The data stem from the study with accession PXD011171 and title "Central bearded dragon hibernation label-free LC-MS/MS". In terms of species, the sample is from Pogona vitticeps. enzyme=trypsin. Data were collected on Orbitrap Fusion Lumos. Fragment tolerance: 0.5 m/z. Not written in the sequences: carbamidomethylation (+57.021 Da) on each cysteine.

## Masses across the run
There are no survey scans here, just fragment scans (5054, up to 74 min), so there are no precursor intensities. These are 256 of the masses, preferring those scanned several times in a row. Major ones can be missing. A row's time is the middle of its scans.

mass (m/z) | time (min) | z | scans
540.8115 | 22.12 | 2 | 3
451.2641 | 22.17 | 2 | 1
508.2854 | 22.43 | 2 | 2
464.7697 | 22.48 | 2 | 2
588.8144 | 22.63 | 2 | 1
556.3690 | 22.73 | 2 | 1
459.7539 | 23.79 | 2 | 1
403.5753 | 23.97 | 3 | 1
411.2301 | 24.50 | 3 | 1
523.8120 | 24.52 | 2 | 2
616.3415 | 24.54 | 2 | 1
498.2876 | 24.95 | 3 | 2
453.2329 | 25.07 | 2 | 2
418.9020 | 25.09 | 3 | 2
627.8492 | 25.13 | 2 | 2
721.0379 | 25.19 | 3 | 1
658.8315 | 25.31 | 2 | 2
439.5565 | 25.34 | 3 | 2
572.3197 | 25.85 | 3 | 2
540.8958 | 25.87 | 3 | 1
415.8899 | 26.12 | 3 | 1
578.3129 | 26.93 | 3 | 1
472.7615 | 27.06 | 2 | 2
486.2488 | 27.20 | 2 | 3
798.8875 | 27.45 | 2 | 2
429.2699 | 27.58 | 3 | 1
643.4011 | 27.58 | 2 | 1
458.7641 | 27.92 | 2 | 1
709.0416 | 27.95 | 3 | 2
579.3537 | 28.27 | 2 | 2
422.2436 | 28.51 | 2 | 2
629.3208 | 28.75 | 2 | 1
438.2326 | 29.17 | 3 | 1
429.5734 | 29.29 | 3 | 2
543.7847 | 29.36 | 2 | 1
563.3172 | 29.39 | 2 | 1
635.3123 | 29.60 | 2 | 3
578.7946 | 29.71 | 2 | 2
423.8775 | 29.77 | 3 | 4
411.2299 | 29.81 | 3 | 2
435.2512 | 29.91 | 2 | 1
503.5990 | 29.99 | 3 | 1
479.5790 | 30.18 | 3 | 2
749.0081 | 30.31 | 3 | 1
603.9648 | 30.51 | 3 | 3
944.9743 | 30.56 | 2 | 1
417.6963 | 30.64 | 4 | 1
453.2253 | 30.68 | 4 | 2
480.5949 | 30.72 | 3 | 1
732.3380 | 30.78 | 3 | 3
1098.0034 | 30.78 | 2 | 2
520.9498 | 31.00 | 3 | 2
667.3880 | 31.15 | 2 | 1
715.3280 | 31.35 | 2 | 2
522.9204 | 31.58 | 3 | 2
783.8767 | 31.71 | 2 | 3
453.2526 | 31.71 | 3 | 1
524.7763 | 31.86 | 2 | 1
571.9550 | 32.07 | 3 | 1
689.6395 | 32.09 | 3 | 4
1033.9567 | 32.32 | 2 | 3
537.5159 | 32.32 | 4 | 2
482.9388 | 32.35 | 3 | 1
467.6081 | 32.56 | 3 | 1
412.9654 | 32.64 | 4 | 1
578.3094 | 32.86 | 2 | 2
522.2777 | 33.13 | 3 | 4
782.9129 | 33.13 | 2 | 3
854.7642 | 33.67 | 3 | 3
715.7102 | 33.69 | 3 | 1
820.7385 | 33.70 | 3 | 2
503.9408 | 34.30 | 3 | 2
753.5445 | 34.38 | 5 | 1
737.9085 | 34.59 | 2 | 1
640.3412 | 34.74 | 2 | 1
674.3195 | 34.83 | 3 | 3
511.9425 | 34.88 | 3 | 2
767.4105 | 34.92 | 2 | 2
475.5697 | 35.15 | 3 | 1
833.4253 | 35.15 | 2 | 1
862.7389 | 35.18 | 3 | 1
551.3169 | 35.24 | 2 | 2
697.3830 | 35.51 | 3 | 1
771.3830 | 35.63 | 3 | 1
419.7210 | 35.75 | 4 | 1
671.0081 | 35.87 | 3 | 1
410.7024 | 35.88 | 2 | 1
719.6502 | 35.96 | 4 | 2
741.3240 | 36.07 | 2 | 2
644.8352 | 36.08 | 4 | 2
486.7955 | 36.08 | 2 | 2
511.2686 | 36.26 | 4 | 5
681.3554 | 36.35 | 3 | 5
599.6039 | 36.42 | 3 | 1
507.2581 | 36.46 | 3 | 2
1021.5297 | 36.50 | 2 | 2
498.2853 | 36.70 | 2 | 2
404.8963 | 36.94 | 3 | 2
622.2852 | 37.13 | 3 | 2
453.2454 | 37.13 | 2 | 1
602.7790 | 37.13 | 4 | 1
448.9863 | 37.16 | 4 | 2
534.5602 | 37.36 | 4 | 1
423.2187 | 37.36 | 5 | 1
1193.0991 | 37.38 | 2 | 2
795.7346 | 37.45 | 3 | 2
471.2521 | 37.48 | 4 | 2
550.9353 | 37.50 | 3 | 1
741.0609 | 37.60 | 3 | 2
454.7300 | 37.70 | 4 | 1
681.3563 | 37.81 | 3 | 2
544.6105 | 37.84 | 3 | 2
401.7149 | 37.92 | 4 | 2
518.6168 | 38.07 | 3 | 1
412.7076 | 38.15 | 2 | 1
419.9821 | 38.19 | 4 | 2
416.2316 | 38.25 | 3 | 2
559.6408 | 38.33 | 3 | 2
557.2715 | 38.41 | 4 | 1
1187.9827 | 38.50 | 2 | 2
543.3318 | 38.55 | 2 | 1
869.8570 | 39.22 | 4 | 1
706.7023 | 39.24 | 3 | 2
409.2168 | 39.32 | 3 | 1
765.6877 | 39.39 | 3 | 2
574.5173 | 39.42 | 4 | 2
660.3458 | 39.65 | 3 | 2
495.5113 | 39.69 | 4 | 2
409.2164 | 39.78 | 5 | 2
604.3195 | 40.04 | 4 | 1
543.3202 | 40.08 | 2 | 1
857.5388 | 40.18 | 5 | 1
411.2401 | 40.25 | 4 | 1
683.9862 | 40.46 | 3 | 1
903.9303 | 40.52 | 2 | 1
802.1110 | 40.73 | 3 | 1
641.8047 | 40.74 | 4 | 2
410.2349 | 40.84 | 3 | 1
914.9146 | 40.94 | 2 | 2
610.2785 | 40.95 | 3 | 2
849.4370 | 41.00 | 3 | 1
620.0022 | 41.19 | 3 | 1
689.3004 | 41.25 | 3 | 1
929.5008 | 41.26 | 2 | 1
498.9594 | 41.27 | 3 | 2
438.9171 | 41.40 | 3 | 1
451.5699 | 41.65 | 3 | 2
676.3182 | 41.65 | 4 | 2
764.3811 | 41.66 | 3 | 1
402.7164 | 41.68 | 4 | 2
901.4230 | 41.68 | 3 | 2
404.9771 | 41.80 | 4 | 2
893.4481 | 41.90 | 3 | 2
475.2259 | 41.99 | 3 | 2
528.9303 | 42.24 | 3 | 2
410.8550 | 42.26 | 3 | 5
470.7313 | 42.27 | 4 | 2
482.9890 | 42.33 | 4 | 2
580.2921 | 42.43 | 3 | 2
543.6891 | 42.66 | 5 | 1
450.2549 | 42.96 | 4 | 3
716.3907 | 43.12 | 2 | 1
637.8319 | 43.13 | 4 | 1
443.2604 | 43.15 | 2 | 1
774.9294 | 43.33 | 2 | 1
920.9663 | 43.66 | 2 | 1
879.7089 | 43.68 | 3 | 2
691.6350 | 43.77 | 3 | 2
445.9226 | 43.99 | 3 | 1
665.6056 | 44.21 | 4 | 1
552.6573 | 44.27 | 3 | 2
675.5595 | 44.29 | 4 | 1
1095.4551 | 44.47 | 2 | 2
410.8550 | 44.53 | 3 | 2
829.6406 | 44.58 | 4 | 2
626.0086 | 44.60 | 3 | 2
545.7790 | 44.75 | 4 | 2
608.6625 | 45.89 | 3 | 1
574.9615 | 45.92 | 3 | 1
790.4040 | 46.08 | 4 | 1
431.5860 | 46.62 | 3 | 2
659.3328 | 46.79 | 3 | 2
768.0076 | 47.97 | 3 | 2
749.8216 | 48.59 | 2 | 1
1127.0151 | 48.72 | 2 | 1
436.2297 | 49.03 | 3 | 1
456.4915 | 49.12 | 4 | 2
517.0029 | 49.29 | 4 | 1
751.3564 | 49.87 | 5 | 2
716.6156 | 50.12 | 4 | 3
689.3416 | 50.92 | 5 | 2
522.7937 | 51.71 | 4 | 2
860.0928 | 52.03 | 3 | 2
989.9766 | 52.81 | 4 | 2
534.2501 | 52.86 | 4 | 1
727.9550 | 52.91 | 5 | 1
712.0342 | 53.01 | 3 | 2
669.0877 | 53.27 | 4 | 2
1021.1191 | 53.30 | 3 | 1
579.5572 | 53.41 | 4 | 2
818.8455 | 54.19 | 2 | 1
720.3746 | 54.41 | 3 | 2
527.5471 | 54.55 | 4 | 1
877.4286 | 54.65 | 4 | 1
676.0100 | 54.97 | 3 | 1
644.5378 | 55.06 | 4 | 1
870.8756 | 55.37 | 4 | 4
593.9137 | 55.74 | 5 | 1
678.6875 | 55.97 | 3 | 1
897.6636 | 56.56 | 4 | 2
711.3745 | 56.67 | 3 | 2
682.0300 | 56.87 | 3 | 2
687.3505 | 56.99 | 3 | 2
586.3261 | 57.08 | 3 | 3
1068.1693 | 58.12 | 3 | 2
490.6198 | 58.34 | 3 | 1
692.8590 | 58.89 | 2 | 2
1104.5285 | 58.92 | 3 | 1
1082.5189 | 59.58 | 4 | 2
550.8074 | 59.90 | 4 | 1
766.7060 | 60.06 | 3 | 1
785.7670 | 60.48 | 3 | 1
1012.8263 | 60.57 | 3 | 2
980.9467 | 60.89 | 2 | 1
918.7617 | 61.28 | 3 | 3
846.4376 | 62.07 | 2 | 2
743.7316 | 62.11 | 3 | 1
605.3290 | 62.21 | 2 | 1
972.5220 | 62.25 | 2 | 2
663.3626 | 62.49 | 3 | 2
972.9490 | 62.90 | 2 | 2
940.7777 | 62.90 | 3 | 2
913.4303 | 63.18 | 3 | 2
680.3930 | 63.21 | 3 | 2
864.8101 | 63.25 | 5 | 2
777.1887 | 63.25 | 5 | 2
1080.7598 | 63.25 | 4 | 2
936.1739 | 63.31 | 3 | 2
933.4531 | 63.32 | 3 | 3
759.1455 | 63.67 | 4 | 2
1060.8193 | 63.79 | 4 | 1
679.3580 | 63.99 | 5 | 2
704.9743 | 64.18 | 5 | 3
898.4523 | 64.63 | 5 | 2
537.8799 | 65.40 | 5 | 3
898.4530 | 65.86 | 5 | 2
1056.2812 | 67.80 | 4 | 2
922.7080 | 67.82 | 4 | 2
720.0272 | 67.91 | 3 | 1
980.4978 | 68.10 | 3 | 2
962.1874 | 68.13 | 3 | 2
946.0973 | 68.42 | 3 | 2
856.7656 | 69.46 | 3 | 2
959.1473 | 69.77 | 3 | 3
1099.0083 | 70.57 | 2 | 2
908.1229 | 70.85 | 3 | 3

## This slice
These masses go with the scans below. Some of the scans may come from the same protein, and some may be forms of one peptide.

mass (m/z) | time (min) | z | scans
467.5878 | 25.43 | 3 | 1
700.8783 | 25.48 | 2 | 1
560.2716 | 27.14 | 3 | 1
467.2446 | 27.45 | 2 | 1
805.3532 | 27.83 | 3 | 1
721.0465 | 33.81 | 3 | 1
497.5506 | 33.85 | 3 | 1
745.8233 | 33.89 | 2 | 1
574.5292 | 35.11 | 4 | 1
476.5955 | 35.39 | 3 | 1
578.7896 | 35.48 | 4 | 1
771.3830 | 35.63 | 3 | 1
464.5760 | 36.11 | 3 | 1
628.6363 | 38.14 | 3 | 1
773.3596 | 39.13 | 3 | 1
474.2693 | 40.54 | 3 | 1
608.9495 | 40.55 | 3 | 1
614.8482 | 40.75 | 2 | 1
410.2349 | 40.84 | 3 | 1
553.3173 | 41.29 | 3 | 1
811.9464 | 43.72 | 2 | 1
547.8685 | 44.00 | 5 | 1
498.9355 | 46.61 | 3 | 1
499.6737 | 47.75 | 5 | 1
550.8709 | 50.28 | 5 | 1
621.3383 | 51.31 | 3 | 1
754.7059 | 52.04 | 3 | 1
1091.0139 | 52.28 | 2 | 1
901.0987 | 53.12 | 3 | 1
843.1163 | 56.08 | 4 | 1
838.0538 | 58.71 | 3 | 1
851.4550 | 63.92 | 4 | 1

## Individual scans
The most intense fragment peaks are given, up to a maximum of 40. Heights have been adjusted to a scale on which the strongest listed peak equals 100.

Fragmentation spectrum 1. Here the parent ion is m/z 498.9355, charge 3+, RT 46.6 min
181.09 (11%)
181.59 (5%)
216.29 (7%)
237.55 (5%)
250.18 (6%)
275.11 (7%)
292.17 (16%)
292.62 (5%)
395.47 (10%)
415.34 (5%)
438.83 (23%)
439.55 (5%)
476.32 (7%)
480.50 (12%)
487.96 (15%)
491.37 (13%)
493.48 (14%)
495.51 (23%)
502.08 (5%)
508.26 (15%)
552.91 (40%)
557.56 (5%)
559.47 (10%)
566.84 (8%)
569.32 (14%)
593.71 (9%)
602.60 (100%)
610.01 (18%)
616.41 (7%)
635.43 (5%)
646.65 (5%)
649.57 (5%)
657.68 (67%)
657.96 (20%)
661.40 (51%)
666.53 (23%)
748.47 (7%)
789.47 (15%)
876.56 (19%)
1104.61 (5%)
Peaks accounted for: 275.11 is b2-17 | 292.17 is b2 | 395.47 is y7(2+) | 438.83 is y8(2+) | 491.37 is y4 | 495.51 is y9(2+) | 552.91 is y10(2+) | 602.60 is y11(2+) | 657.68 is y12-18(2+) | 661.40 is y6 | 666.53 is y12(2+) | 789.47 is y7 | 876.56 is y8 | 1104.61 is y10
Candidate peptides:
1) YQVDLSKGLTNTR	near certain
Source protein: Sodium/potassium-transporting ATPase subunit alpha (LOC110081459, A0ABM5F4D5)

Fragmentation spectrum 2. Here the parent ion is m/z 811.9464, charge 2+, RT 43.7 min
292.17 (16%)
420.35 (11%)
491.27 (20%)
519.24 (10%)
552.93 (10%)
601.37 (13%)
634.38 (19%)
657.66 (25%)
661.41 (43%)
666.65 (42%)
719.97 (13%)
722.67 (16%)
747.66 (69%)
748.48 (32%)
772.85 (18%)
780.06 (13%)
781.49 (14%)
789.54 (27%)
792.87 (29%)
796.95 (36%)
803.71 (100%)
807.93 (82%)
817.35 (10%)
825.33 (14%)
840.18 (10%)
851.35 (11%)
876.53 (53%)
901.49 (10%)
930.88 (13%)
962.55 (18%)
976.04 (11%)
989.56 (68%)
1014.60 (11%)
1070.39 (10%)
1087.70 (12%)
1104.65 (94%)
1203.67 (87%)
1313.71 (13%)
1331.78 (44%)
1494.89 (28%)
Compared with scan 1, the neutral mass is about 128.09 Da heavier. Shared peaks include that scan's y4, y6, y7, y8, y10, y10(2+) and y12(2+). Shifted by that mass: scan 1's b2 to 420.35 (b3 here).
Peaks accounted for: 292.17 is b2 | 420.35 is b3 | 491.27 is y4 | 519.24 is b4 | 552.93 is y10(2+) | 634.38 is b5 | 661.41 is y6 | 666.65 is y12(2+) | 789.54 is y7 | 876.53 is y8 | 962.55 is b8 | 989.56 is y9 | 1087.70 is y10-17 | 1104.65 is y10 | 1203.67 is y11 | 1313.71 is y12-18 | 1331.78 is y12 | 1494.89 is y13
Candidate peptides:
1) KYQVDLSKGLTNTR	near certain
Source protein: Sodium/potassium-transporting ATPase subunit alpha (LOC110081459, A0ABM5F4D5)

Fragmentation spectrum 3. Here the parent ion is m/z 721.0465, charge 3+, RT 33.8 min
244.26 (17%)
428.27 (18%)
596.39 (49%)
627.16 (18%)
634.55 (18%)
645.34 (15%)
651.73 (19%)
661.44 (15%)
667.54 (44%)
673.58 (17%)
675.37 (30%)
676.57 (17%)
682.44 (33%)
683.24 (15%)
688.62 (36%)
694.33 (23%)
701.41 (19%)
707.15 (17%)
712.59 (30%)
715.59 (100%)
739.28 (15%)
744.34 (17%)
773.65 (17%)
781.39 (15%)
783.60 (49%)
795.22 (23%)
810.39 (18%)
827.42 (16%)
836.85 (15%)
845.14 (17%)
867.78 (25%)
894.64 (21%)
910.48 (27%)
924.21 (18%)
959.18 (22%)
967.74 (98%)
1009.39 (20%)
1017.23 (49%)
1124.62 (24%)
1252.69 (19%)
Peaks accounted for: 244.26 is y2 | 428.27 is y4 | 596.39 is y6 | 627.16 is y12(2+) | 634.55 is b11(2+) | 645.34 is a6 or y18(3+) | 667.54 is y7 | 682.44 is b12-18(2+) | 783.60 is b14(2+) | 810.39 is b7 | 867.78 is b16(2+) | 894.64 is y9 | 924.21 is y17(2+) | 967.74 is y18(2+) | 1017.23 is y19(2+) | 1124.62 is y11 | 1252.69 is y12
Candidate peptides:
1) KVSEQTHVKDDNLAPAPSPK	near certain
Source protein: SH3-containing GRB2-like protein 3-interacting protein 1 (SGIP1, A0ABM5G895)

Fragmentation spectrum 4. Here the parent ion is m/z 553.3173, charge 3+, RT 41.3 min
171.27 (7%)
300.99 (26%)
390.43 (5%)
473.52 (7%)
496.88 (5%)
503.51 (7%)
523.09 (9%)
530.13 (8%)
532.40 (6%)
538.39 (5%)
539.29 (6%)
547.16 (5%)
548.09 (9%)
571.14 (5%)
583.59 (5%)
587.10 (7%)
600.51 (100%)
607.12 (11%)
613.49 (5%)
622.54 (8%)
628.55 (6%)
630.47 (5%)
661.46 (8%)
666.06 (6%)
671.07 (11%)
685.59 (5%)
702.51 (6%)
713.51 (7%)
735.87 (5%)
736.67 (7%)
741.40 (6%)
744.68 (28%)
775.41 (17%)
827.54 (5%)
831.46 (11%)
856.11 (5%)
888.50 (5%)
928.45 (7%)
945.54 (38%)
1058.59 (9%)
Peaks accounted for: 171.27 is b2 | 300.99 is y5(2+) | 390.43 is y3 | 473.52 is b9(2+) | 503.51 is y4 | 530.13 is b10(2+) | 600.51 is y5 | 607.12 is y11(2+) | 671.07 is y12(2+) | 702.51 is b7 | 713.51 is y6 | 744.68 is y13(2+) | 827.54 is y7 | 831.46 is b8 | 945.54 is b9 | 1058.59 is b10
Candidate peptides:
1) AVFKAGQENIPISKR	near certain
Source protein: Sodium/potassium-transporting ATPase subunit alpha (LOC110081459, A0ABM5F4D5)

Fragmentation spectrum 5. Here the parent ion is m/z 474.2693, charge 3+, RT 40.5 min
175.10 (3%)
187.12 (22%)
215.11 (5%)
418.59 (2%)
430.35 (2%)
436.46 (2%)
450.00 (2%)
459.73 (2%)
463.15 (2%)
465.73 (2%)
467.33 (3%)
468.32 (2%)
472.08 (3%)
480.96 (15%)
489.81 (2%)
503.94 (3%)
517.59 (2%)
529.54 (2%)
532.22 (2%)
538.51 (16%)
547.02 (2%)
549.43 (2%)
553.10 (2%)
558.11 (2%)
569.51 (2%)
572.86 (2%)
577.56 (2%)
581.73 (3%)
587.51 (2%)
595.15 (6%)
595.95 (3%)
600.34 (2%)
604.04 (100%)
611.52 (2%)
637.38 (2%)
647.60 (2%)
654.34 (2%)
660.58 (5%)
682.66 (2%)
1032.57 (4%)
Peaks accounted for: 175.10 is y1 | 187.12 is a2 | 215.11 is b2 | 430.35 is y7(2+) | 480.96 is y8(2+) | 529.54 is y9-18(2+) | 538.51 is y9(2+) | 604.04 is y10(2+) | 660.58 is y11(2+)
Candidate peptides:
1) TIMDTSTIVRKR	near certain
Source protein: Striatin isoform X1 (STRN, A0A6J0UH30)

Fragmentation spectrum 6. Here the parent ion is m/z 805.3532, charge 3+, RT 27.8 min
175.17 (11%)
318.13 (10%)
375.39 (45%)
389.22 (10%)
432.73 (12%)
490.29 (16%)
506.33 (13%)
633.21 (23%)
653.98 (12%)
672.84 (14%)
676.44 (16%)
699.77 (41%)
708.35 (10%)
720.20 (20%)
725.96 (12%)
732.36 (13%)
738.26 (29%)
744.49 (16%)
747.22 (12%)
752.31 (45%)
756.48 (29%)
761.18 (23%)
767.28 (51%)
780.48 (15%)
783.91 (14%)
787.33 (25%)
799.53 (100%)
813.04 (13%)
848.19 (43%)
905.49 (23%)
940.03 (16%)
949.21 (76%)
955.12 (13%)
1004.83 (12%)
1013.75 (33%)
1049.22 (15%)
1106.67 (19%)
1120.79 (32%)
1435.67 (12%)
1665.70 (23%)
Peaks accounted for: 175.17 is y1 | 318.13 is b3 | 375.39 is y6(2+) | 389.22 is b4 | 432.73 is y7(2+) | 490.29 is y8(2+) or a5 | 506.33 is y4 | 633.21 is y17(3+) | 699.77 is y19(3+) | 720.20 is b7 | 732.36 is y6-17 or y20-18(3+) | 738.26 is y20(3+) | 783.91 is y13(2+) | 799.53 is prec-18(3+) | 848.19 is b9 or y15(2+) | 905.49 is y16(2+) | 940.03 is y17-18(2+) | 949.21 is y17(2+) | 955.12 is b18(2+) | 1004.83 is y18-18(2+) or y18-17(2+) | 1013.75 is y18(2+) | 1049.22 is y19(2+) | 1106.67 is y20(2+) | 1120.79 is b21(2+) | 1435.67 is b14 | 1665.70 is b16
Candidate peptides:
1) DSDAESDAGKKESDDDSRPPHR	near certain
Source protein: Microtubule cross-linking factor 3 isoform X1 (LOC110083928, A0ABM5FTH0)

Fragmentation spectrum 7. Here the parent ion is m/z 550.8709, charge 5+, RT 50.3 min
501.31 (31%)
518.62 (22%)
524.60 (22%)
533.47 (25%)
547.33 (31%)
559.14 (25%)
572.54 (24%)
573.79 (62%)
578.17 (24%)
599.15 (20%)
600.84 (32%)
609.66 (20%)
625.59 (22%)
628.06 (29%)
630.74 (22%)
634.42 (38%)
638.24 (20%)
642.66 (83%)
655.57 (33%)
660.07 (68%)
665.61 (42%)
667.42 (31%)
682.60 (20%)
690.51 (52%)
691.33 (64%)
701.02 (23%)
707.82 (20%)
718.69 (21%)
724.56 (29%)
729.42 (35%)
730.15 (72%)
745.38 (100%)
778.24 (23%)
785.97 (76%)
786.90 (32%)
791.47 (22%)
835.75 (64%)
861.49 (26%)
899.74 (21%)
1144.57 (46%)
Peaks accounted for: 524.60 is y13(3+) or y7(2+) | 547.33 is prec-18(5+) | 665.61 is y10(2+) | 690.51 is y18(3+) | 701.02 is y11(2+) | 724.56 is y5 | 729.42 is y12(2+) | 785.97 is y13(2+) | 835.75 is y14(2+) | 861.49 is y6 | 899.74 is y15(2+) | 1144.57 is y8
Candidate peptides:
1) CGDSVYAAEKVIGAGKPWHKNCFR	near certain
Source protein: Cysteine and glycine-rich protein 2 (CSRP2, A0A6J0UGQ3)

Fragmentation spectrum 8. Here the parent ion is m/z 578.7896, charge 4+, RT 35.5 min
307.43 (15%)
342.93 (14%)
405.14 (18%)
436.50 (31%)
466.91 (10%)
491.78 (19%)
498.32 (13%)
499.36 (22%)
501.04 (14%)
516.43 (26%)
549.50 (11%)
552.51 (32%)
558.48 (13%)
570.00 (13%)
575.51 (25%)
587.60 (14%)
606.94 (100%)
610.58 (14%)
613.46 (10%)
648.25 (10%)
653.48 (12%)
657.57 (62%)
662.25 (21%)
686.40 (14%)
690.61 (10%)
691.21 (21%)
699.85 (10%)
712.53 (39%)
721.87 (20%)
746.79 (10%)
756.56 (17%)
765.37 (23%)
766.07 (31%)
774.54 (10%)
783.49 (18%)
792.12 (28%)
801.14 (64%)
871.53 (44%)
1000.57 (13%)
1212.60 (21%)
Peaks accounted for: 307.43 is b7(2+) | 405.14 is y11(3+) | 498.32 is b6-18 | 499.36 is b6-17 | 516.43 is b6 | 549.50 is y5 | 558.48 is y10(2+) | 606.94 is y11(2+) | 613.46 is b7 | 657.57 is y12(2+) | 712.53 is b8 | 756.56 is y14-18(2+) or y7-18 | 765.37 is y14(2+) or b9-18 | 774.54 is y7 | 783.49 is b9 | 792.12 is y15-18(2+) | 801.14 is y15(2+) | 871.53 is y8 | 1000.57 is y9 | 1212.60 is y11
Candidate peptides:
1) GKGVSSPVASETPDEPPKGETSR	near certain
Source protein: SH3-containing GRB2-like protein 3-interacting protein 1 (SGIP1, A0ABM5G895)

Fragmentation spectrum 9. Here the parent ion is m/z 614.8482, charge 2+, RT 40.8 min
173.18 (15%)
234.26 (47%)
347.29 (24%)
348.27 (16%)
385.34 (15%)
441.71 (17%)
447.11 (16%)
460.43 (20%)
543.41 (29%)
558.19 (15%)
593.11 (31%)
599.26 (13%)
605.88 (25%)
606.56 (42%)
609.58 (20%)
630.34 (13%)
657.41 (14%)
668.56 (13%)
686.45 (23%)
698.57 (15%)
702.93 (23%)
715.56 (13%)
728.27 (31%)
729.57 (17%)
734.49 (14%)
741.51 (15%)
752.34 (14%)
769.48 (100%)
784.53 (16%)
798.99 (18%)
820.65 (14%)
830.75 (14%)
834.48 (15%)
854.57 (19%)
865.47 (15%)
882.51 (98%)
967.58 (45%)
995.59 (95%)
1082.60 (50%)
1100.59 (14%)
Peaks accounted for: 234.26 is y2 | 347.29 is y3 | 385.34 is b7(2+) or y7-18(2+) | 460.43 is y4 | 543.41 is b5 | 605.88 is prec-18(2+) | 686.45 is y6 | 752.34 is b7-17 | 769.48 is b7 | 854.57 is a8 | 865.47 is b8-17 | 882.51 is b8 | 967.58 is a9 or y9-18 | 995.59 is b9 | 1082.60 is b10
Candidate peptides:
1) RSTPTPELLSK	near certain
Source protein: SH3-containing GRB2-like protein 3-interacting protein 1 (SGIP1, A0ABM5G895)

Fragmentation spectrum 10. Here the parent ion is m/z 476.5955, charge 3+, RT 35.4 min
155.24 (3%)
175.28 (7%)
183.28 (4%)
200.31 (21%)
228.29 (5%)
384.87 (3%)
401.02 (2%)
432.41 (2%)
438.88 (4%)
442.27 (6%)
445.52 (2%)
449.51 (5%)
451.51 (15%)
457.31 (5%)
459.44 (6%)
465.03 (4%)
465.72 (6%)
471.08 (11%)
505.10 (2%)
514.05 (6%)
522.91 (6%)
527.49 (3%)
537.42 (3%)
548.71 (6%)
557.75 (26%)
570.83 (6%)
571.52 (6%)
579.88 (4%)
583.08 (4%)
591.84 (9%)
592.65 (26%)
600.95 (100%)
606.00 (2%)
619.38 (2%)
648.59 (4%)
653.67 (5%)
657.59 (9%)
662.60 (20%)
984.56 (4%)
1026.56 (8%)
Peaks accounted for: 175.28 is y1 | 200.31 is a2 | 228.29 is b2 | 384.87 is y6(2+) | 449.51 is y7(2+) | 471.08 is prec-18(3+) | 514.05 is y8(2+) | 557.75 is y9(2+) | 591.84 is y10-18(2+) | 600.95 is y10(2+) | 657.59 is y11(2+) | 1026.56 is y8
Candidate peptides:
1) NLSSEEIARPRR	very likely
Source protein: SH3-containing GRB2-like protein 3-interacting protein 1 (SGIP1, A0ABM5G895)

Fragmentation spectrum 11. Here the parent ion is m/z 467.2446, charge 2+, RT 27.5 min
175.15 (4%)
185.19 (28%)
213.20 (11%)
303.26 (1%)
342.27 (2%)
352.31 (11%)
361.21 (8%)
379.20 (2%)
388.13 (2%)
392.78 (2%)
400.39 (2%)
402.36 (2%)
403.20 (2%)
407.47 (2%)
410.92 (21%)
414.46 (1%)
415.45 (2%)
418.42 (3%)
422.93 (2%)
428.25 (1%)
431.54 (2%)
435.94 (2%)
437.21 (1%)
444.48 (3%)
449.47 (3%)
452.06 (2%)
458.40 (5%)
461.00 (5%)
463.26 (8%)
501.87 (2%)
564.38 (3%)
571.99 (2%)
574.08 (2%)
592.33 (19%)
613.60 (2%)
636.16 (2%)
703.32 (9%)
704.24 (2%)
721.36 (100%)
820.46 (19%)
Peaks accounted for: 175.15 is y1 | 185.19 is a2 | 213.20 is b2 | 303.26 is y2 | 342.27 is b3 | 352.31 is y5-18(2+) | 361.21 is y5(2+) | 410.92 is y6(2+) | 458.40 is prec-18(2+) | 463.26 is y3 | 592.33 is y4 | 703.32 is y5-18 | 721.36 is y5 | 820.46 is y6
Candidate peptides:
1) LVEECKR	near certain
Source protein: Vesicle-associated membrane protein-associated protein A (VAPA, A0A6J0TKX1)

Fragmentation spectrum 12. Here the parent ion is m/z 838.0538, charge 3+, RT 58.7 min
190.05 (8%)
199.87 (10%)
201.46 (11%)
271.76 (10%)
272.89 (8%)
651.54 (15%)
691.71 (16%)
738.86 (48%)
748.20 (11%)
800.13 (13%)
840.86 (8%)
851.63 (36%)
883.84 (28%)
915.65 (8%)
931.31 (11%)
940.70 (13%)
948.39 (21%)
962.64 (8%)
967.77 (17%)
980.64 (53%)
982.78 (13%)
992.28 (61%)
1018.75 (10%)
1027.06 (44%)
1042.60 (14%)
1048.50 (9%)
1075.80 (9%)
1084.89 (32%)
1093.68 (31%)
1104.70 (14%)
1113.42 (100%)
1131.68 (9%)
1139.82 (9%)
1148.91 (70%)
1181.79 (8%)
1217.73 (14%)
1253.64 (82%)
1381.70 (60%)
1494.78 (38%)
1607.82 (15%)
Peaks accounted for: 651.54 is y5 | 691.71 is y11(2+) | 748.20 is y12(2+) | 800.13 is y22(3+) | 851.63 is y7 | 883.84 is y15(2+) | 948.39 is y16(2+) | 962.64 is y8-18 | 980.64 is y8 | 982.78 is y17-18(2+) | 1027.06 is y18(2+) | 1075.80 is y19-18(2+) or y9-18 | 1084.89 is y19(2+) | 1093.68 is y9 | 1113.42 is y20(2+) | 1131.68 is b12 | 1139.82 is y21-18(2+) | 1148.91 is y21(2+) | 1253.64 is y10 | 1381.70 is y11 | 1494.78 is y12 | 1607.82 is y13
Candidate peptides:
1) DTAGDASESALLKCIELSCGCVR	near certain
Source protein: Sodium/potassium-transporting ATPase subunit alpha (LOC110081459, A0ABM5F4D5)

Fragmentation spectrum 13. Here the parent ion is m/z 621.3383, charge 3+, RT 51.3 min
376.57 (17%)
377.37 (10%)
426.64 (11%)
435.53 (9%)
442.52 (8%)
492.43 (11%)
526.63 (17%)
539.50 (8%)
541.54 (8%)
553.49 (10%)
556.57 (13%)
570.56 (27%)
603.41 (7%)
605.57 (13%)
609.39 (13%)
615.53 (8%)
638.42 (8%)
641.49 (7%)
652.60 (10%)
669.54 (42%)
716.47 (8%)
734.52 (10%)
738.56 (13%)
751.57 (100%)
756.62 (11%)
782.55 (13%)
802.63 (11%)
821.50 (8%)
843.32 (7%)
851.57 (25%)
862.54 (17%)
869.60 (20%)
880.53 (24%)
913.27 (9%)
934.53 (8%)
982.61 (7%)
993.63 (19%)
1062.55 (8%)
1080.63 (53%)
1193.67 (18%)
Peaks accounted for: 376.57 is y6(2+) | 435.53 is b8(2+) | 442.52 is b4 | 556.57 is b10(2+) | 615.53 is prec-18(3+) | 641.49 is a6 | 734.52 is y6-17 | 751.57 is y6 | 782.55 is b7 | 851.57 is b8-18 | 862.54 is y7-18 | 869.60 is b8 | 880.53 is y7 | 982.61 is b9 | 993.63 is y8 | 1080.63 is y9 | 1193.67 is y10
Candidate peptides:
1) (ac)-AKAEQVLSLEPQHELK	near certain
Source protein: Vesicle-associated membrane protein-associated protein B/C (VAPB, A0ABM5G5I6)

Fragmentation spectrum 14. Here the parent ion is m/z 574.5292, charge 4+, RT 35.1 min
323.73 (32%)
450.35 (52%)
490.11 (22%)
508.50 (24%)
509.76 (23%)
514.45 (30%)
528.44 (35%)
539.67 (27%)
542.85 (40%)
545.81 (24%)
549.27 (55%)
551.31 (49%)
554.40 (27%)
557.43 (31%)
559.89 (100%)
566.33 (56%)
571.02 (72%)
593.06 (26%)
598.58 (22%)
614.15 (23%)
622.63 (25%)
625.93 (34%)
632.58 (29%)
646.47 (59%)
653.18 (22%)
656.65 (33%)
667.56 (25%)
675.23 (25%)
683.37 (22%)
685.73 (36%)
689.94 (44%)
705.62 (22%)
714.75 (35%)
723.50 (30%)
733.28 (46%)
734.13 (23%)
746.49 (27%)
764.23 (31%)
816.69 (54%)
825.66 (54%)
Peaks accounted for: 450.35 is y4 | 549.27 is y5 | 551.31 is b5 | 646.47 is y6 | 689.94 is b13(2+) | 705.62 is y14-18(2+) | 714.75 is y14(2+) | 733.28 is y7 or b14(2+) | 825.66 is b16(2+)
Candidate peptides:
1) TQSPHGYPKSHSASPSPVSMGR	very likely
Source protein: Neuronal tyrosine-phosphorylated phosphoinositide-3-kinase adapter 2 isoform X1 (NYAP2, A0A6J0TME8)

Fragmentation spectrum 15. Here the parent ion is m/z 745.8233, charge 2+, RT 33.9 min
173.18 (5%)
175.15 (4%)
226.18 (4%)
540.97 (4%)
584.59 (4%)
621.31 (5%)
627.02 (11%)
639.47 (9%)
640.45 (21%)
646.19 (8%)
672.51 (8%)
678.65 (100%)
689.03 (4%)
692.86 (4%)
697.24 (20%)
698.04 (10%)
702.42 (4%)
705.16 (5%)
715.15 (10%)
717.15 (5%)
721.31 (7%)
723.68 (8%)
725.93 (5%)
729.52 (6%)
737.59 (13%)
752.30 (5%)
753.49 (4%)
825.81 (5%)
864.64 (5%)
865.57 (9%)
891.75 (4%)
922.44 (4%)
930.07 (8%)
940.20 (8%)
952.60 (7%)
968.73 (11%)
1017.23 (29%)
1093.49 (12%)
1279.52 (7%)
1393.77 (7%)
Peaks accounted for: 175.15 is y1 | 640.45 is y12(2+) | 697.24 is y13(2+) | 922.44 is y8 | 1093.49 is y11 | 1279.52 is y12 | 1393.77 is y13
Candidate peptides:
1) PNWGGGNKCGACGR	very likely
Source protein: Cysteine and glycine-rich protein 2 (CSRP2, A0A6J0UGQ3)

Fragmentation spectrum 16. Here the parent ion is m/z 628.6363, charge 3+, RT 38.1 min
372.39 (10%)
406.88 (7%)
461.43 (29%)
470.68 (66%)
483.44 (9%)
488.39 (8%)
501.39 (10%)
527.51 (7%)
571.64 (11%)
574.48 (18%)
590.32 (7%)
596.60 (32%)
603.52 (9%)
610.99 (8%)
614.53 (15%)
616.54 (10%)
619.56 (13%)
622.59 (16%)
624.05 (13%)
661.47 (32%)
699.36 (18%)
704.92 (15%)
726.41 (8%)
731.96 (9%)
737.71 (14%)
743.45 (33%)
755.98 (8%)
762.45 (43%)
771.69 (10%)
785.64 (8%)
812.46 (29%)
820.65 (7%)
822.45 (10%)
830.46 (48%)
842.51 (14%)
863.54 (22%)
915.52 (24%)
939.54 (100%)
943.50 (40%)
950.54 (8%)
Peaks accounted for: 461.43 is y4 | 488.39 is b4 | 574.48 is y5 | 603.52 is b11-18(2+) | 619.56 is b5 | 661.47 is y6 | 755.98 is b14(2+) | 762.45 is y7 | 863.54 is y8 | 950.54 is y9
Candidate peptides:
1) MKEVMSNNSTTSISQAR	near certain
Source protein: Guanine nucleotide-binding protein subunit gamma (GNG4, A0A6J0T275)

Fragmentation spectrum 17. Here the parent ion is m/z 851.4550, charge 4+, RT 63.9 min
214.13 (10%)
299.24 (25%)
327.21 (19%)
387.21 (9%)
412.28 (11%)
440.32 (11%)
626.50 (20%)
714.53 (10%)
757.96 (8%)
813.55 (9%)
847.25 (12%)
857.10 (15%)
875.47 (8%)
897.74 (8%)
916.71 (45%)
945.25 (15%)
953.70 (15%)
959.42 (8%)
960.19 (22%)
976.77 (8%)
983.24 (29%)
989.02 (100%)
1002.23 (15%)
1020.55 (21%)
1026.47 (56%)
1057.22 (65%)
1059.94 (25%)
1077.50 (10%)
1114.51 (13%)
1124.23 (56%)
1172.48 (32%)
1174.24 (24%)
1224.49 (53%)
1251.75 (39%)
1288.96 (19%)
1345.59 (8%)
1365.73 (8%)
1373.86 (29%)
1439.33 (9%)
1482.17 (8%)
Peaks accounted for: 214.13 is b3 | 299.24 is a4 | 327.21 is b4 | 412.28 is a5 | 440.32 is b5 | 626.50 is y11(2+) | 714.53 is y6 | 813.55 is y7 | 847.25 is prec-18(4+) | 916.71 is y25(3+) | 1002.23 is y18(2+) | 1026.47 is y28(3+) | 1059.94 is y19(2+) | 1124.23 is y20(2+) | 1224.49 is y22(2+) | 1251.75 is y11 | 1288.96 is y23(2+) | 1345.59 is b26(2+) or y24(2+) | 1482.17 is y27(2+)
Candidate peptides:
1) GVGIISEGNETVEDIAARLNIPVNQVNPREAK	near certain
Source protein: Sodium/potassium-transporting ATPase subunit alpha (LOC110081459, A0ABM5F4D5)

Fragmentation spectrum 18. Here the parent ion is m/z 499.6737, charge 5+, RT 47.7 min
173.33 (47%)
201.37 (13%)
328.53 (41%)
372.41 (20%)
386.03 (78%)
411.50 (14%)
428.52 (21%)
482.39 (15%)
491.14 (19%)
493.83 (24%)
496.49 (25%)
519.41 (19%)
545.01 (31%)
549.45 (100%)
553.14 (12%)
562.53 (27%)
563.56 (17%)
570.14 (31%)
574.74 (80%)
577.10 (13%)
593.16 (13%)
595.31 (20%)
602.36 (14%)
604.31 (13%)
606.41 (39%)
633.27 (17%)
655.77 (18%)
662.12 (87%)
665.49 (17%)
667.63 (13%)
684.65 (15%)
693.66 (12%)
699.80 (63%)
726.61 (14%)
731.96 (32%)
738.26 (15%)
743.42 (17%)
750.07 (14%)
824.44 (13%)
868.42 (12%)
Peaks accounted for: 173.33 is a2 | 201.37 is b2 | 372.41 is y7(2+) | 496.49 is prec-18(5+) | 519.41 is y5 | 595.31 is y16(3+) or y11-18(2+) | 604.31 is y11(2+) | 606.41 is y6 | 662.12 is y18(3+) | 699.80 is y19(3+) | 731.96 is y20(3+) | 743.42 is y7 | 750.07 is y14(2+) | 824.44 is y8-18
Candidate peptides:
1) SLTPLSLKRPPPYDSVHSGSLSR	very likely
Source protein: Neuronal tyrosine-phosphorylated phosphoinositide-3-kinase adapter 2 isoform X1 (NYAP2, A0A6J0TME8)

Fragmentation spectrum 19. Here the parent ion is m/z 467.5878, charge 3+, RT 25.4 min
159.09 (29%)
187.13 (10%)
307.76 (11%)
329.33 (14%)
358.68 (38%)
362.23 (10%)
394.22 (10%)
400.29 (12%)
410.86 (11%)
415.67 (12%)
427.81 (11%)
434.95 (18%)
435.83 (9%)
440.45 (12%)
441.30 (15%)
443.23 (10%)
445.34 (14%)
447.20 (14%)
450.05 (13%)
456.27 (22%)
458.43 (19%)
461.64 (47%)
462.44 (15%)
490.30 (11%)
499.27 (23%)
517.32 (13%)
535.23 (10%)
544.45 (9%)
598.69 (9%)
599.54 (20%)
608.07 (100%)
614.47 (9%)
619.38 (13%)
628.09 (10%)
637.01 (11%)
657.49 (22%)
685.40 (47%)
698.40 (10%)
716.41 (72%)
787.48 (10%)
Peaks accounted for: 159.09 is a2 | 187.13 is b2 | 307.76 is b6(2+) | 358.68 is y6(2+) | 362.23 is y3 | 394.22 is y7(2+) | 443.23 is y8(2+) | 456.27 is b9(2+) | 461.64 is prec-18(3+) | 490.30 is y4 | 499.27 is b5-18 | 517.32 is b5 | 608.07 is y11(2+) | 614.47 is b6 | 619.38 is y5 | 628.09 is b12(2+) | 657.49 is y12(2+) | 685.40 is b7 | 716.41 is y6 | 787.48 is y7
Candidate peptides:
1) SVSRSPAPEKSQK	near certain
Source protein: Serine/arginine-rich splicing factor 5 (SRSF5, A0A6J0TAX6)

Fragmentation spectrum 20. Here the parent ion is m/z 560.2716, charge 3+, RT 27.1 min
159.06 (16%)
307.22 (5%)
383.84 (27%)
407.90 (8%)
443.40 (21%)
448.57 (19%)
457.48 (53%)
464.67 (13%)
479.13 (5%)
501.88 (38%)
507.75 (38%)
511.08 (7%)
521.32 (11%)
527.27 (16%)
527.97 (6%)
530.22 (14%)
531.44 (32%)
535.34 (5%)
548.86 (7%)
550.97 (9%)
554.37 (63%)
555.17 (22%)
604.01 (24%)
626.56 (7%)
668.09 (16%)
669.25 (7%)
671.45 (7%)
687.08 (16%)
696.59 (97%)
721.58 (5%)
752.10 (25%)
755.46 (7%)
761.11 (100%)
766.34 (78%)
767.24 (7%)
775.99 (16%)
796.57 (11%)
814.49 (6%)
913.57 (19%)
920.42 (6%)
Peaks accounted for: no ion series assigned
Candidate peptides: no peptide assigned

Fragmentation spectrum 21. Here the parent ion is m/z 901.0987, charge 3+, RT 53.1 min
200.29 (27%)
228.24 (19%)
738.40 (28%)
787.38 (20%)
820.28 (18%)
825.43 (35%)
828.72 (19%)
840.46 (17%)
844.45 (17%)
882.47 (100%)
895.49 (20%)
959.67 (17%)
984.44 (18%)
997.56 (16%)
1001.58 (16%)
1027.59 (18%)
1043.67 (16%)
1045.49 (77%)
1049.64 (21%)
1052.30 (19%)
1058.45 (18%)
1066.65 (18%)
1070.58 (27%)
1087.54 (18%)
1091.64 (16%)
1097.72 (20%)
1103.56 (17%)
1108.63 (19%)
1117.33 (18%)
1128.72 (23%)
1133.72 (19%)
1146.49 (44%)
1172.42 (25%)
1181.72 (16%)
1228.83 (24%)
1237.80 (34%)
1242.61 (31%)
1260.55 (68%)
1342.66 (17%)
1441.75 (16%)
Peaks accounted for: 228.24 is b2 | 738.40 is y7 | 825.43 is y8 | 840.46 is b8 | 882.47 is y9 | 895.49 is prec-18(3+) | 1043.67 is y21-18(2+) | 1045.49 is y10 | 1070.58 is b10 | 1117.33 is y22(2+) | 1133.72 is b22(2+) | 1146.49 is y11 | 1228.83 is y24-18(2+) | 1237.80 is y24(2+) | 1242.61 is y12-18 | 1260.55 is y12 | 1342.66 is b13 or y13-17 | 1441.75 is b14
Candidate peptides:
1) NILQEGGKMVNASVNTYGSSSQSSSR	near certain
Source protein: Neuronal tyrosine-phosphorylated phosphoinositide-3-kinase adapter 2 isoform X1 (NYAP2, A0A6J0TME8)

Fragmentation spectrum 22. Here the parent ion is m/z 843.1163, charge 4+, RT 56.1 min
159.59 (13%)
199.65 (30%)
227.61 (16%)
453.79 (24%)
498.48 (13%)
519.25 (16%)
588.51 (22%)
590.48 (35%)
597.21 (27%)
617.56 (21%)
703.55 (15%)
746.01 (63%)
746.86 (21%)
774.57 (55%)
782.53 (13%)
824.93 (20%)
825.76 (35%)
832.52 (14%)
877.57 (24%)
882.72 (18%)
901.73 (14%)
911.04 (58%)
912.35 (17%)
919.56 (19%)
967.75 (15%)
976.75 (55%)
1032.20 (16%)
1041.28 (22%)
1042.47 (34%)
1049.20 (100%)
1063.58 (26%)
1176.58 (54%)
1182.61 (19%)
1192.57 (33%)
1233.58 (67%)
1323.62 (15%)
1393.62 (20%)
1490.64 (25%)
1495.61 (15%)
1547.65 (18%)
Peaks accounted for: 590.48 is y4 | 617.56 is y10(2+) | 703.55 is y5 | 746.01 is y12(2+) | 774.57 is y13(2+) | 824.93 is y14(2+) | 832.52 is y6 | 882.72 is y15(2+) | 911.04 is y16(2+) | 912.35 is b16(2+) | 919.56 is y7 | 976.75 is y17(2+) | 1032.20 is y18-18(2+) | 1041.28 is y18(2+) | 1176.58 is y9 | 1233.58 is y10 | 1393.62 is y11 | 1490.64 is y12 | 1547.65 is y13
Candidate peptides:
1) ILPGSMKDNFWEMGDTGPCGPCSEIHYDR	near certain
Source protein: Alanine--tRNA ligase (AARS1, A0A6J0V5X3)

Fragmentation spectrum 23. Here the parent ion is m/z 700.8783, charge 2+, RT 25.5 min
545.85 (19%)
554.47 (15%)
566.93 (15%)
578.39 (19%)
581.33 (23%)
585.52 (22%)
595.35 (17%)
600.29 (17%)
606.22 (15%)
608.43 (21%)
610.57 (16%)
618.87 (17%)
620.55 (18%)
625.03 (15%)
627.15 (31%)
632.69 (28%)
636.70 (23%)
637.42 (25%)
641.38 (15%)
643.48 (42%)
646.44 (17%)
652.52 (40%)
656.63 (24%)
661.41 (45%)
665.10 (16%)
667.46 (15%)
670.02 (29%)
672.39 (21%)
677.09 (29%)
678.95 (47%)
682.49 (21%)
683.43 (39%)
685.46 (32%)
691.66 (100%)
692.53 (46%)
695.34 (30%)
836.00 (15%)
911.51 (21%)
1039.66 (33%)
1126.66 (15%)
Peaks accounted for: 667.46 is b7-18 | 685.46 is b7 | 691.66 is prec-18(2+) | 911.51 is b9 | 1039.66 is b10 | 1126.66 is b11
Candidate peptides:
1) SVSRSPAPEKSQK	very likely
Source protein: Serine/arginine-rich splicing factor 5 (SRSF5, A0A6J0TAX6)

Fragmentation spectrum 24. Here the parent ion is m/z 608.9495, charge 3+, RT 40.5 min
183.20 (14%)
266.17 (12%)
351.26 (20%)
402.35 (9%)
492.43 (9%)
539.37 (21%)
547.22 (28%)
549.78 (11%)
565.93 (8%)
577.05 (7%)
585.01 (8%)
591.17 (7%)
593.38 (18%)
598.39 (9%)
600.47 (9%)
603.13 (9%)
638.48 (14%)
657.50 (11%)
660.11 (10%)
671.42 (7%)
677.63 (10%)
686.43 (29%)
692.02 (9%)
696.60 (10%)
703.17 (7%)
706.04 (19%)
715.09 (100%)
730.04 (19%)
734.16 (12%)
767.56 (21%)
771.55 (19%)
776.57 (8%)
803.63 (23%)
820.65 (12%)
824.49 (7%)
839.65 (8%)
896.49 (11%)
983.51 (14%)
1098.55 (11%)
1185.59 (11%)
Peaks accounted for: 266.17 is b3-18 | 402.35 is y3 | 492.43 is y8(2+) | 539.37 is y4 | 547.22 is y15(3+) | 549.78 is y9(2+) | 565.93 is y16(3+) | 593.38 is y10(2+) | 603.13 is prec-18(3+) | 638.48 is y5 | 686.43 is y12(2+) | 703.17 is b14-18(2+) | 706.04 is y13-18(2+) | 715.09 is y13(2+) | 767.56 is y6 | 771.55 is y14(2+) | 824.49 is b9-18 | 839.65 is y16-18(2+) | 896.49 is y7 | 983.51 is y8 | 1098.55 is y9 | 1185.59 is y10
Candidate peptides:
1) EGPIGGESDSEEVHNIR	near certain
Source protein: Microtubule cross-linking factor 3 isoform X1 (LOC110083928, A0ABM5FTH0)

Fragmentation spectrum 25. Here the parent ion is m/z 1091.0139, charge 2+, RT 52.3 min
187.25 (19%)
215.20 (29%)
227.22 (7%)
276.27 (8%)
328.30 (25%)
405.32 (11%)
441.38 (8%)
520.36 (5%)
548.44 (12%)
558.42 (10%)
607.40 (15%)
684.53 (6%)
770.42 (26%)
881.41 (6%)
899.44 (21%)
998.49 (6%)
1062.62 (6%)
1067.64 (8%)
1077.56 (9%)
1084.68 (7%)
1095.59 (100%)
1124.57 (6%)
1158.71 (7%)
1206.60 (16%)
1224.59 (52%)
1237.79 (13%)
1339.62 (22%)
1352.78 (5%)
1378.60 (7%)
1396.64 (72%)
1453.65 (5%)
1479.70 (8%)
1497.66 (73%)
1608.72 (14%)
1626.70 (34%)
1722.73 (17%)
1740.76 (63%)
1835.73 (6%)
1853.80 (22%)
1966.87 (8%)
Peaks accounted for: no ion series assigned
Candidate peptides: no confident match

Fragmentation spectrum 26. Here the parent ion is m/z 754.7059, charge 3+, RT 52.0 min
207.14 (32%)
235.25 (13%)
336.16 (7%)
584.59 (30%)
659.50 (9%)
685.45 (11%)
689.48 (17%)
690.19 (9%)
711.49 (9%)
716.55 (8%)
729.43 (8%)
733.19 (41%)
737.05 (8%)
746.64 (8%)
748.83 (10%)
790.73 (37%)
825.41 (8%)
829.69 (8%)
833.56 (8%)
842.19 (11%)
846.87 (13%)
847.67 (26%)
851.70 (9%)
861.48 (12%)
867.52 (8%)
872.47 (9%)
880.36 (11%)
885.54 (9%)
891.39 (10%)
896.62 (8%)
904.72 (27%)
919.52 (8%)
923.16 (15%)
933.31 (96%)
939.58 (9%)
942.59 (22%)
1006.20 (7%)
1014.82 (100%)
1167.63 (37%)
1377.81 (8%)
Peaks accounted for: 207.14 is a2 | 235.25 is b2 | 584.59 is y12(2+) | 685.45 is y7 | 689.48 is y14(2+) or b13(2+) | 733.19 is y15(2+) | 748.83 is prec-18(3+) | 790.73 is y16(2+) | 846.87 is b17(2+) or y17(2+) | 867.52 is y9-18 or b8-18 | 885.54 is y9 | 904.72 is y18(2+) | 933.31 is y19(2+) | 942.59 is y10 | 1014.82 is y20(2+) | 1167.63 is y12
Candidate peptides:
1) SFYGDLDSPLPKGEAGGPPTTR	near certain
Source protein: Microtubule cross-linking factor 3 isoform X1 (LOC110083928, A0ABM5FTH0)

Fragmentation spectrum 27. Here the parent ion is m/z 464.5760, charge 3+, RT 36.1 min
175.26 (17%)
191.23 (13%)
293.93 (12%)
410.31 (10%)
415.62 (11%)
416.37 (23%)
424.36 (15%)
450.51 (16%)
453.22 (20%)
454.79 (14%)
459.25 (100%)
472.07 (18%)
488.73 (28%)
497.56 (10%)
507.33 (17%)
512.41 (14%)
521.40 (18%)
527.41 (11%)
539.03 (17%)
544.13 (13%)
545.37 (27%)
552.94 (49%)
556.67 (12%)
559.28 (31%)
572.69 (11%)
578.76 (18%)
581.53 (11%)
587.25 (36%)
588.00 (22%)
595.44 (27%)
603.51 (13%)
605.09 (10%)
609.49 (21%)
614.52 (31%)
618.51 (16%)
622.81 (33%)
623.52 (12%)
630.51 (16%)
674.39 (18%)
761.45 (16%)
Peaks accounted for: 175.26 is y1 | 410.31 is b3-17 | 416.37 is y3 | 424.36 is b7(2+) | 454.79 is y7(2+) | 488.73 is b8(2+) | 545.37 is y4 | 552.94 is b9(2+) | 609.49 is b10(2+) | 674.39 is y5 | 761.45 is y6
Candidate peptides:
1) NRRGFSEEQLR	near certain
Source protein: Transgelin (TAGLN3, A0A6J0V565)

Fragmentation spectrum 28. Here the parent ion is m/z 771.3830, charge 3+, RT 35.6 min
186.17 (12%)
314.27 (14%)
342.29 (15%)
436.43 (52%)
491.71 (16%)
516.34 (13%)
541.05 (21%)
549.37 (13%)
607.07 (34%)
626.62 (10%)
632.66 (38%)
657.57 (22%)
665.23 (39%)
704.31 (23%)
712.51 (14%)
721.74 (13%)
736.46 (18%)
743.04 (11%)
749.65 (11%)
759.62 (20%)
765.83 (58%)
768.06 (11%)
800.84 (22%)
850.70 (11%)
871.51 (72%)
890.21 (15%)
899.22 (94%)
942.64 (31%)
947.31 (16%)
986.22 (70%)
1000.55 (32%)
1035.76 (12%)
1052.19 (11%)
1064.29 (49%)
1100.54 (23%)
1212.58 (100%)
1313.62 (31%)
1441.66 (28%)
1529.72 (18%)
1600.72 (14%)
The same neutral mass as scan 8, in a different charge state and at about the same time. Shared peaks include that scan's b6, y5, y8, y9, y11, y11(2+) and y15(2+).
Peaks accounted for: 186.17 is b2 | 314.27 is a4 | 342.29 is b4 | 436.43 is y8(2+) | 516.34 is b6 | 549.37 is y5 | 607.07 is y11(2+) | 712.51 is b15-18(2+) or b8 | 721.74 is y13(2+) or b15(2+) | 800.84 is y15(2+) | 850.70 is y16(2+) | 871.51 is y8 | 899.22 is y17(2+) | 942.64 is y18(2+) | 986.22 is y19(2+) | 1000.55 is y9 | 1035.76 is y20(2+) | 1064.29 is y21(2+) | 1100.54 is b12 | 1212.58 is y11 | 1313.62 is y12 | 1441.66 is b15 | 1529.72 is y14 | 1600.72 is y15
Candidate peptides:
1) GKGVSSPVASETPDEPPKGETSR	near certain
Source protein: SH3-containing GRB2-like protein 3-interacting protein 1 (SGIP1, A0ABM5G895)

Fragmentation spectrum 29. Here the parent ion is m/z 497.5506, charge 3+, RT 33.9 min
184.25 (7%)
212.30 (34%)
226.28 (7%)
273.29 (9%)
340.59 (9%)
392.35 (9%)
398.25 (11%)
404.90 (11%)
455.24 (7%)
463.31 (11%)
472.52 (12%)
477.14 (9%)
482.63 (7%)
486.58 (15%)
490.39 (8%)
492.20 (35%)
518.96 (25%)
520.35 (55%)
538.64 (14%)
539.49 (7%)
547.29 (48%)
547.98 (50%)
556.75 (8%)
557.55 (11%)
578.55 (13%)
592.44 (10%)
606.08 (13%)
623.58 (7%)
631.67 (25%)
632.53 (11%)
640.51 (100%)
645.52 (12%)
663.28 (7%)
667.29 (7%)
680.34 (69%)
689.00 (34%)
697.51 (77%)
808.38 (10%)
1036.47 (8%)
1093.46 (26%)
The same neutral mass as scan 15, in a different charge state and at about the same time. The peaks in common include scan 15's y11, y12(2+) and y13(2+).
Peaks accounted for: 184.25 is a2 | 212.30 is b2 | 392.35 is y3 | 398.25 is b3 | 404.90 is y7(2+) | 455.24 is b4 | 463.31 is y4 | 486.58 is b9(2+) | 490.39 is y9(2+) | 518.96 is y10(2+) | 520.35 is y5 | 547.29 is y11(2+) | 640.51 is y12(2+) | 663.28 is y6-17 | 680.34 is y6 | 697.51 is y13(2+) | 808.38 is y7 | 1036.47 is y10 | 1093.46 is y11
Candidate peptides:
1) PNWGGGNKCGACGR	near certain
Source protein: Cysteine and glycine-rich protein 2 (CSRP2, A0A6J0UGQ3)

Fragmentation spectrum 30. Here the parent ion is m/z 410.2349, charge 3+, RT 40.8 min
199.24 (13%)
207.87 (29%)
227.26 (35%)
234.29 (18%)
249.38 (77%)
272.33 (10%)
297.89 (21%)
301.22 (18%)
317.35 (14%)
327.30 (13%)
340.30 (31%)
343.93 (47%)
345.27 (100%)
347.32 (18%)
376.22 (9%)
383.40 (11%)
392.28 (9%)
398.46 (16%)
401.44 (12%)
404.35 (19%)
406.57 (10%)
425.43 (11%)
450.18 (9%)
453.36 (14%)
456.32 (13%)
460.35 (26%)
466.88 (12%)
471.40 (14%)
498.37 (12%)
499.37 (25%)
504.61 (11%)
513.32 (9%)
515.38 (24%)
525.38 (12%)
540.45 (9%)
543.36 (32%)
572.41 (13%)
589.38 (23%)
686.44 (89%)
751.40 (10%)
The same neutral mass as scan 9, at another charge and at about the same time. The peaks in common include scan 9's b5, y2, y3, y4 and y6.
Peaks accounted for: 234.29 is y2 | 272.33 is b5(2+) | 317.35 is a3 | 343.93 is y6(2+) | 345.27 is b3 | 347.32 is y3 | 376.22 is b7-18(2+) | 404.35 is prec-18(3+) | 460.35 is y4 | 498.37 is b9(2+) | 525.38 is b5-18 | 543.36 is b5 | 572.41 is y5-17 | 589.38 is y5 | 686.44 is y6 | 751.40 is b7-18
Candidate peptides:
1) RSTPTPELLSK	near certain
Source protein: SH3-containing GRB2-like protein 3-interacting protein 1 (SGIP1, A0ABM5G895)

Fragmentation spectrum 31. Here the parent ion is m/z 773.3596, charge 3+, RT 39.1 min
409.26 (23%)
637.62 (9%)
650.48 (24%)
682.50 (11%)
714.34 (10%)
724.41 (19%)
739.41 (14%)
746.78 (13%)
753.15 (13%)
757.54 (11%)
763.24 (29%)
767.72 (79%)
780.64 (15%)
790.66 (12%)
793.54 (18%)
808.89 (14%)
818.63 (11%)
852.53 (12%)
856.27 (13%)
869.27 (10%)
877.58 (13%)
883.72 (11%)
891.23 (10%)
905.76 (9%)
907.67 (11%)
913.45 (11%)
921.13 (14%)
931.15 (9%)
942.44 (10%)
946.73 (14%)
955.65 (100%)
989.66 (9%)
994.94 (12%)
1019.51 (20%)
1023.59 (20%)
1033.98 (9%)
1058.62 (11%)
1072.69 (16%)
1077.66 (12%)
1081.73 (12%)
Peaks accounted for: 409.26 is y3 | 650.48 is y12(2+) | 682.50 is b12(2+) or y6 | 739.41 is y7 | 767.72 is prec-18(3+) | 790.66 is b14(2+) | 793.54 is b7 | 921.13 is y17(2+) | 955.65 is b18(2+) | 1019.51 is b9 | 1072.69 is b20(2+)
Candidate peptides:
1) FSSRESVPETSRSEGASDFSR	near certain
Source protein: Solute carrier family 12 member 6 isoform X1 (SLC12A6, A0ABM5EIT3)

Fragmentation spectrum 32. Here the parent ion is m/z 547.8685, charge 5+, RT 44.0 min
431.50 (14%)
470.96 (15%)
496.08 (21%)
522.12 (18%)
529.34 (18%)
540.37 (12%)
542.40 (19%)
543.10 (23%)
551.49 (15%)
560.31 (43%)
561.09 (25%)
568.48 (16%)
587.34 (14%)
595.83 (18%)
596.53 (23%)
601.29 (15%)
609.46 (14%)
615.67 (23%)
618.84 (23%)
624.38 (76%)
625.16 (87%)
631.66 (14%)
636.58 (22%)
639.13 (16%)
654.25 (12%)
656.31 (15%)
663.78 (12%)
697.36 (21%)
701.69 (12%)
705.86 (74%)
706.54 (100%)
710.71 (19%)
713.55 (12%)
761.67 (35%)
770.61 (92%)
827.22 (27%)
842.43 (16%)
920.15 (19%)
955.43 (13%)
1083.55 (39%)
Peaks accounted for: 431.50 is y7(2+) | 540.37 is a6 | 542.40 is b11(2+) | 560.31 is y9(2+) | 568.48 is b6 | 595.83 is y10(2+) | 624.38 is y11(2+) | 663.78 is b13(2+) | 705.86 is y12(2+) | 770.61 is y13(2+) | 827.22 is y14(2+) | 920.15 is y16(2+) | 1083.55 is b11
Candidate peptides:
1) LKPSAAAEEGEIEYGAEEGESRREK	near certain
Source protein: Heterogeneous nuclear ribonucleoprotein L-like (HNRNPLL, A0ABM5FG83)

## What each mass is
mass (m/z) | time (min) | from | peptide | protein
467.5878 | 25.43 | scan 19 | SVSRSPAPEKSQK | SRSF5
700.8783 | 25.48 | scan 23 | SVSRSPAPEKSQK | SRSF5
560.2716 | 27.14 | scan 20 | unassigned | -
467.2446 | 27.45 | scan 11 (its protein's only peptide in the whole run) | LVEECKR | VAPA (rests on one peptide)
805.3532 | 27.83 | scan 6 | DSDAESDAGKKESDDDSRPPHR | Microtubule cross-linking factor 3 isoform X1 (A0ABM5FTH0)
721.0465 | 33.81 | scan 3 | KVSEQTHVKDDNLAPAPSPK | SGIP1
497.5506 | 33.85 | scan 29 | PNWGGGNKCGACGR | CSRP2
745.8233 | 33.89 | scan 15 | PNWGGGNKCGACGR | CSRP2
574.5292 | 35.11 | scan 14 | TQSPHGYPKSHSASPSPVSMGR | NYAP2
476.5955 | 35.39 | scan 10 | NLSSEEIARPRR | SGIP1
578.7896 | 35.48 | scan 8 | GKGVSSPVASETPDEPPKGETSR | SGIP1
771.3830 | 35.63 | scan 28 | GKGVSSPVASETPDEPPKGETSR | SGIP1
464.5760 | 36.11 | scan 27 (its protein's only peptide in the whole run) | NRRGFSEEQLR | TAGLN3 (rests on one peptide)
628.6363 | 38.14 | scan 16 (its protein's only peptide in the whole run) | MKEVMSNNSTTSISQAR | GNG4 (rests on one peptide)
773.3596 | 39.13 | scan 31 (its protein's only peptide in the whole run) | FSSRESVPETSRSEGASDFSR | SLC12A6 (rests on one peptide)
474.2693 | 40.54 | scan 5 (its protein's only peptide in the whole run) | TIMDTSTIVRKR | STRN (rests on one peptide)
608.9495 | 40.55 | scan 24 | EGPIGGESDSEEVHNIR | Microtubule cross-linking factor 3 isoform X1 (A0ABM5FTH0)
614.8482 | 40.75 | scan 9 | RSTPTPELLSK | SGIP1
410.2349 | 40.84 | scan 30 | RSTPTPELLSK | SGIP1
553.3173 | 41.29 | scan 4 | AVFKAGQENIPISKR | Sodium/potassium-transporting ATPase subunit alpha (A0ABM5F4D5)
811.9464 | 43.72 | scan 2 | KYQVDLSKGLTNTR | Sodium/potassium-transporting ATPase subunit alpha (A0ABM5F4D5)
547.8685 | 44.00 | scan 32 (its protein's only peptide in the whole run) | LKPSAAAEEGEIEYGAEEGESRREK | HNRNPLL (rests on one peptide)
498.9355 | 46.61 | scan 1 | YQVDLSKGLTNTR | Sodium/potassium-transporting ATPase subunit alpha (A0ABM5F4D5)
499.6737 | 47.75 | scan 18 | SLTPLSLKRPPPYDSVHSGSLSR | NYAP2
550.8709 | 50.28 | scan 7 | CGDSVYAAEKVIGAGKPWHKNCFR | CSRP2
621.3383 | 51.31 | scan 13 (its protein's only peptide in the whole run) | (ac)-AKAEQVLSLEPQHELK | VAPB (rests on one peptide)
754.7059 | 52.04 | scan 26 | SFYGDLDSPLPKGEAGGPPTTR | Microtubule cross-linking factor 3 isoform X1 (A0ABM5FTH0)
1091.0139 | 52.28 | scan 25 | unassigned | -
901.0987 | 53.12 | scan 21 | NILQEGGKMVNASVNTYGSSSQSSSR | NYAP2
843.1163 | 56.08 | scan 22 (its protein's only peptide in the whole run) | ILPGSMKDNFWEMGDTGPCGPCSEIHYDR | AARS1 (rests on one peptide)
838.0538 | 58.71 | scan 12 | DTAGDASESALLKCIELSCGCVR | Sodium/potassium-transporting ATPase subunit alpha (A0ABM5F4D5)
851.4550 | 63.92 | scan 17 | GVGIISEGNETVEDIAARLNIPVNQVNPREAK | Sodium/potassium-transporting ATPase subunit alpha (A0ABM5F4D5)

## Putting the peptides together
- Scans 1, 2, 4, 12 and 17: 5 peptides of Sodium/potassium-transporting ATPase subunit alpha (LOC110081459, A0ABM5F4D5). These scans cover residues 59-72, 436-473 and 634-665 of its 1027 residues.
- Scans 3, 8, 9, 10, 28 and 30: 4 peptides of SH3-containing GRB2-like protein 3-interacting protein 1 (SGIP1, A0ABM5G895). These scans cover residues 160-181, 322-344 and 358-377 of its 803 residues.
- Scans 6, 24 and 26: 3 peptides of Microtubule cross-linking factor 3 isoform X1 (LOC110083928, A0ABM5FTH0). These scans cover residues 292-313, 480-501 and 504-520 of its 677 residues.
- Scans 7, 15 and 29: 2 peptides of Cysteine and glycine-rich protein 2 (CSRP2, A0A6J0UGQ3). These scans cover residues 2-15 and 122-145 of its 193 residues.
- Scans 14, 18 and 21: 3 peptides of Neuronal tyrosine-phosphorylated phosphoinositide-3-kinase adapter 2 isoform X1 (NYAP2, A0A6J0TME8). These scans cover residues 417-461 and 473-498 of its 763 residues.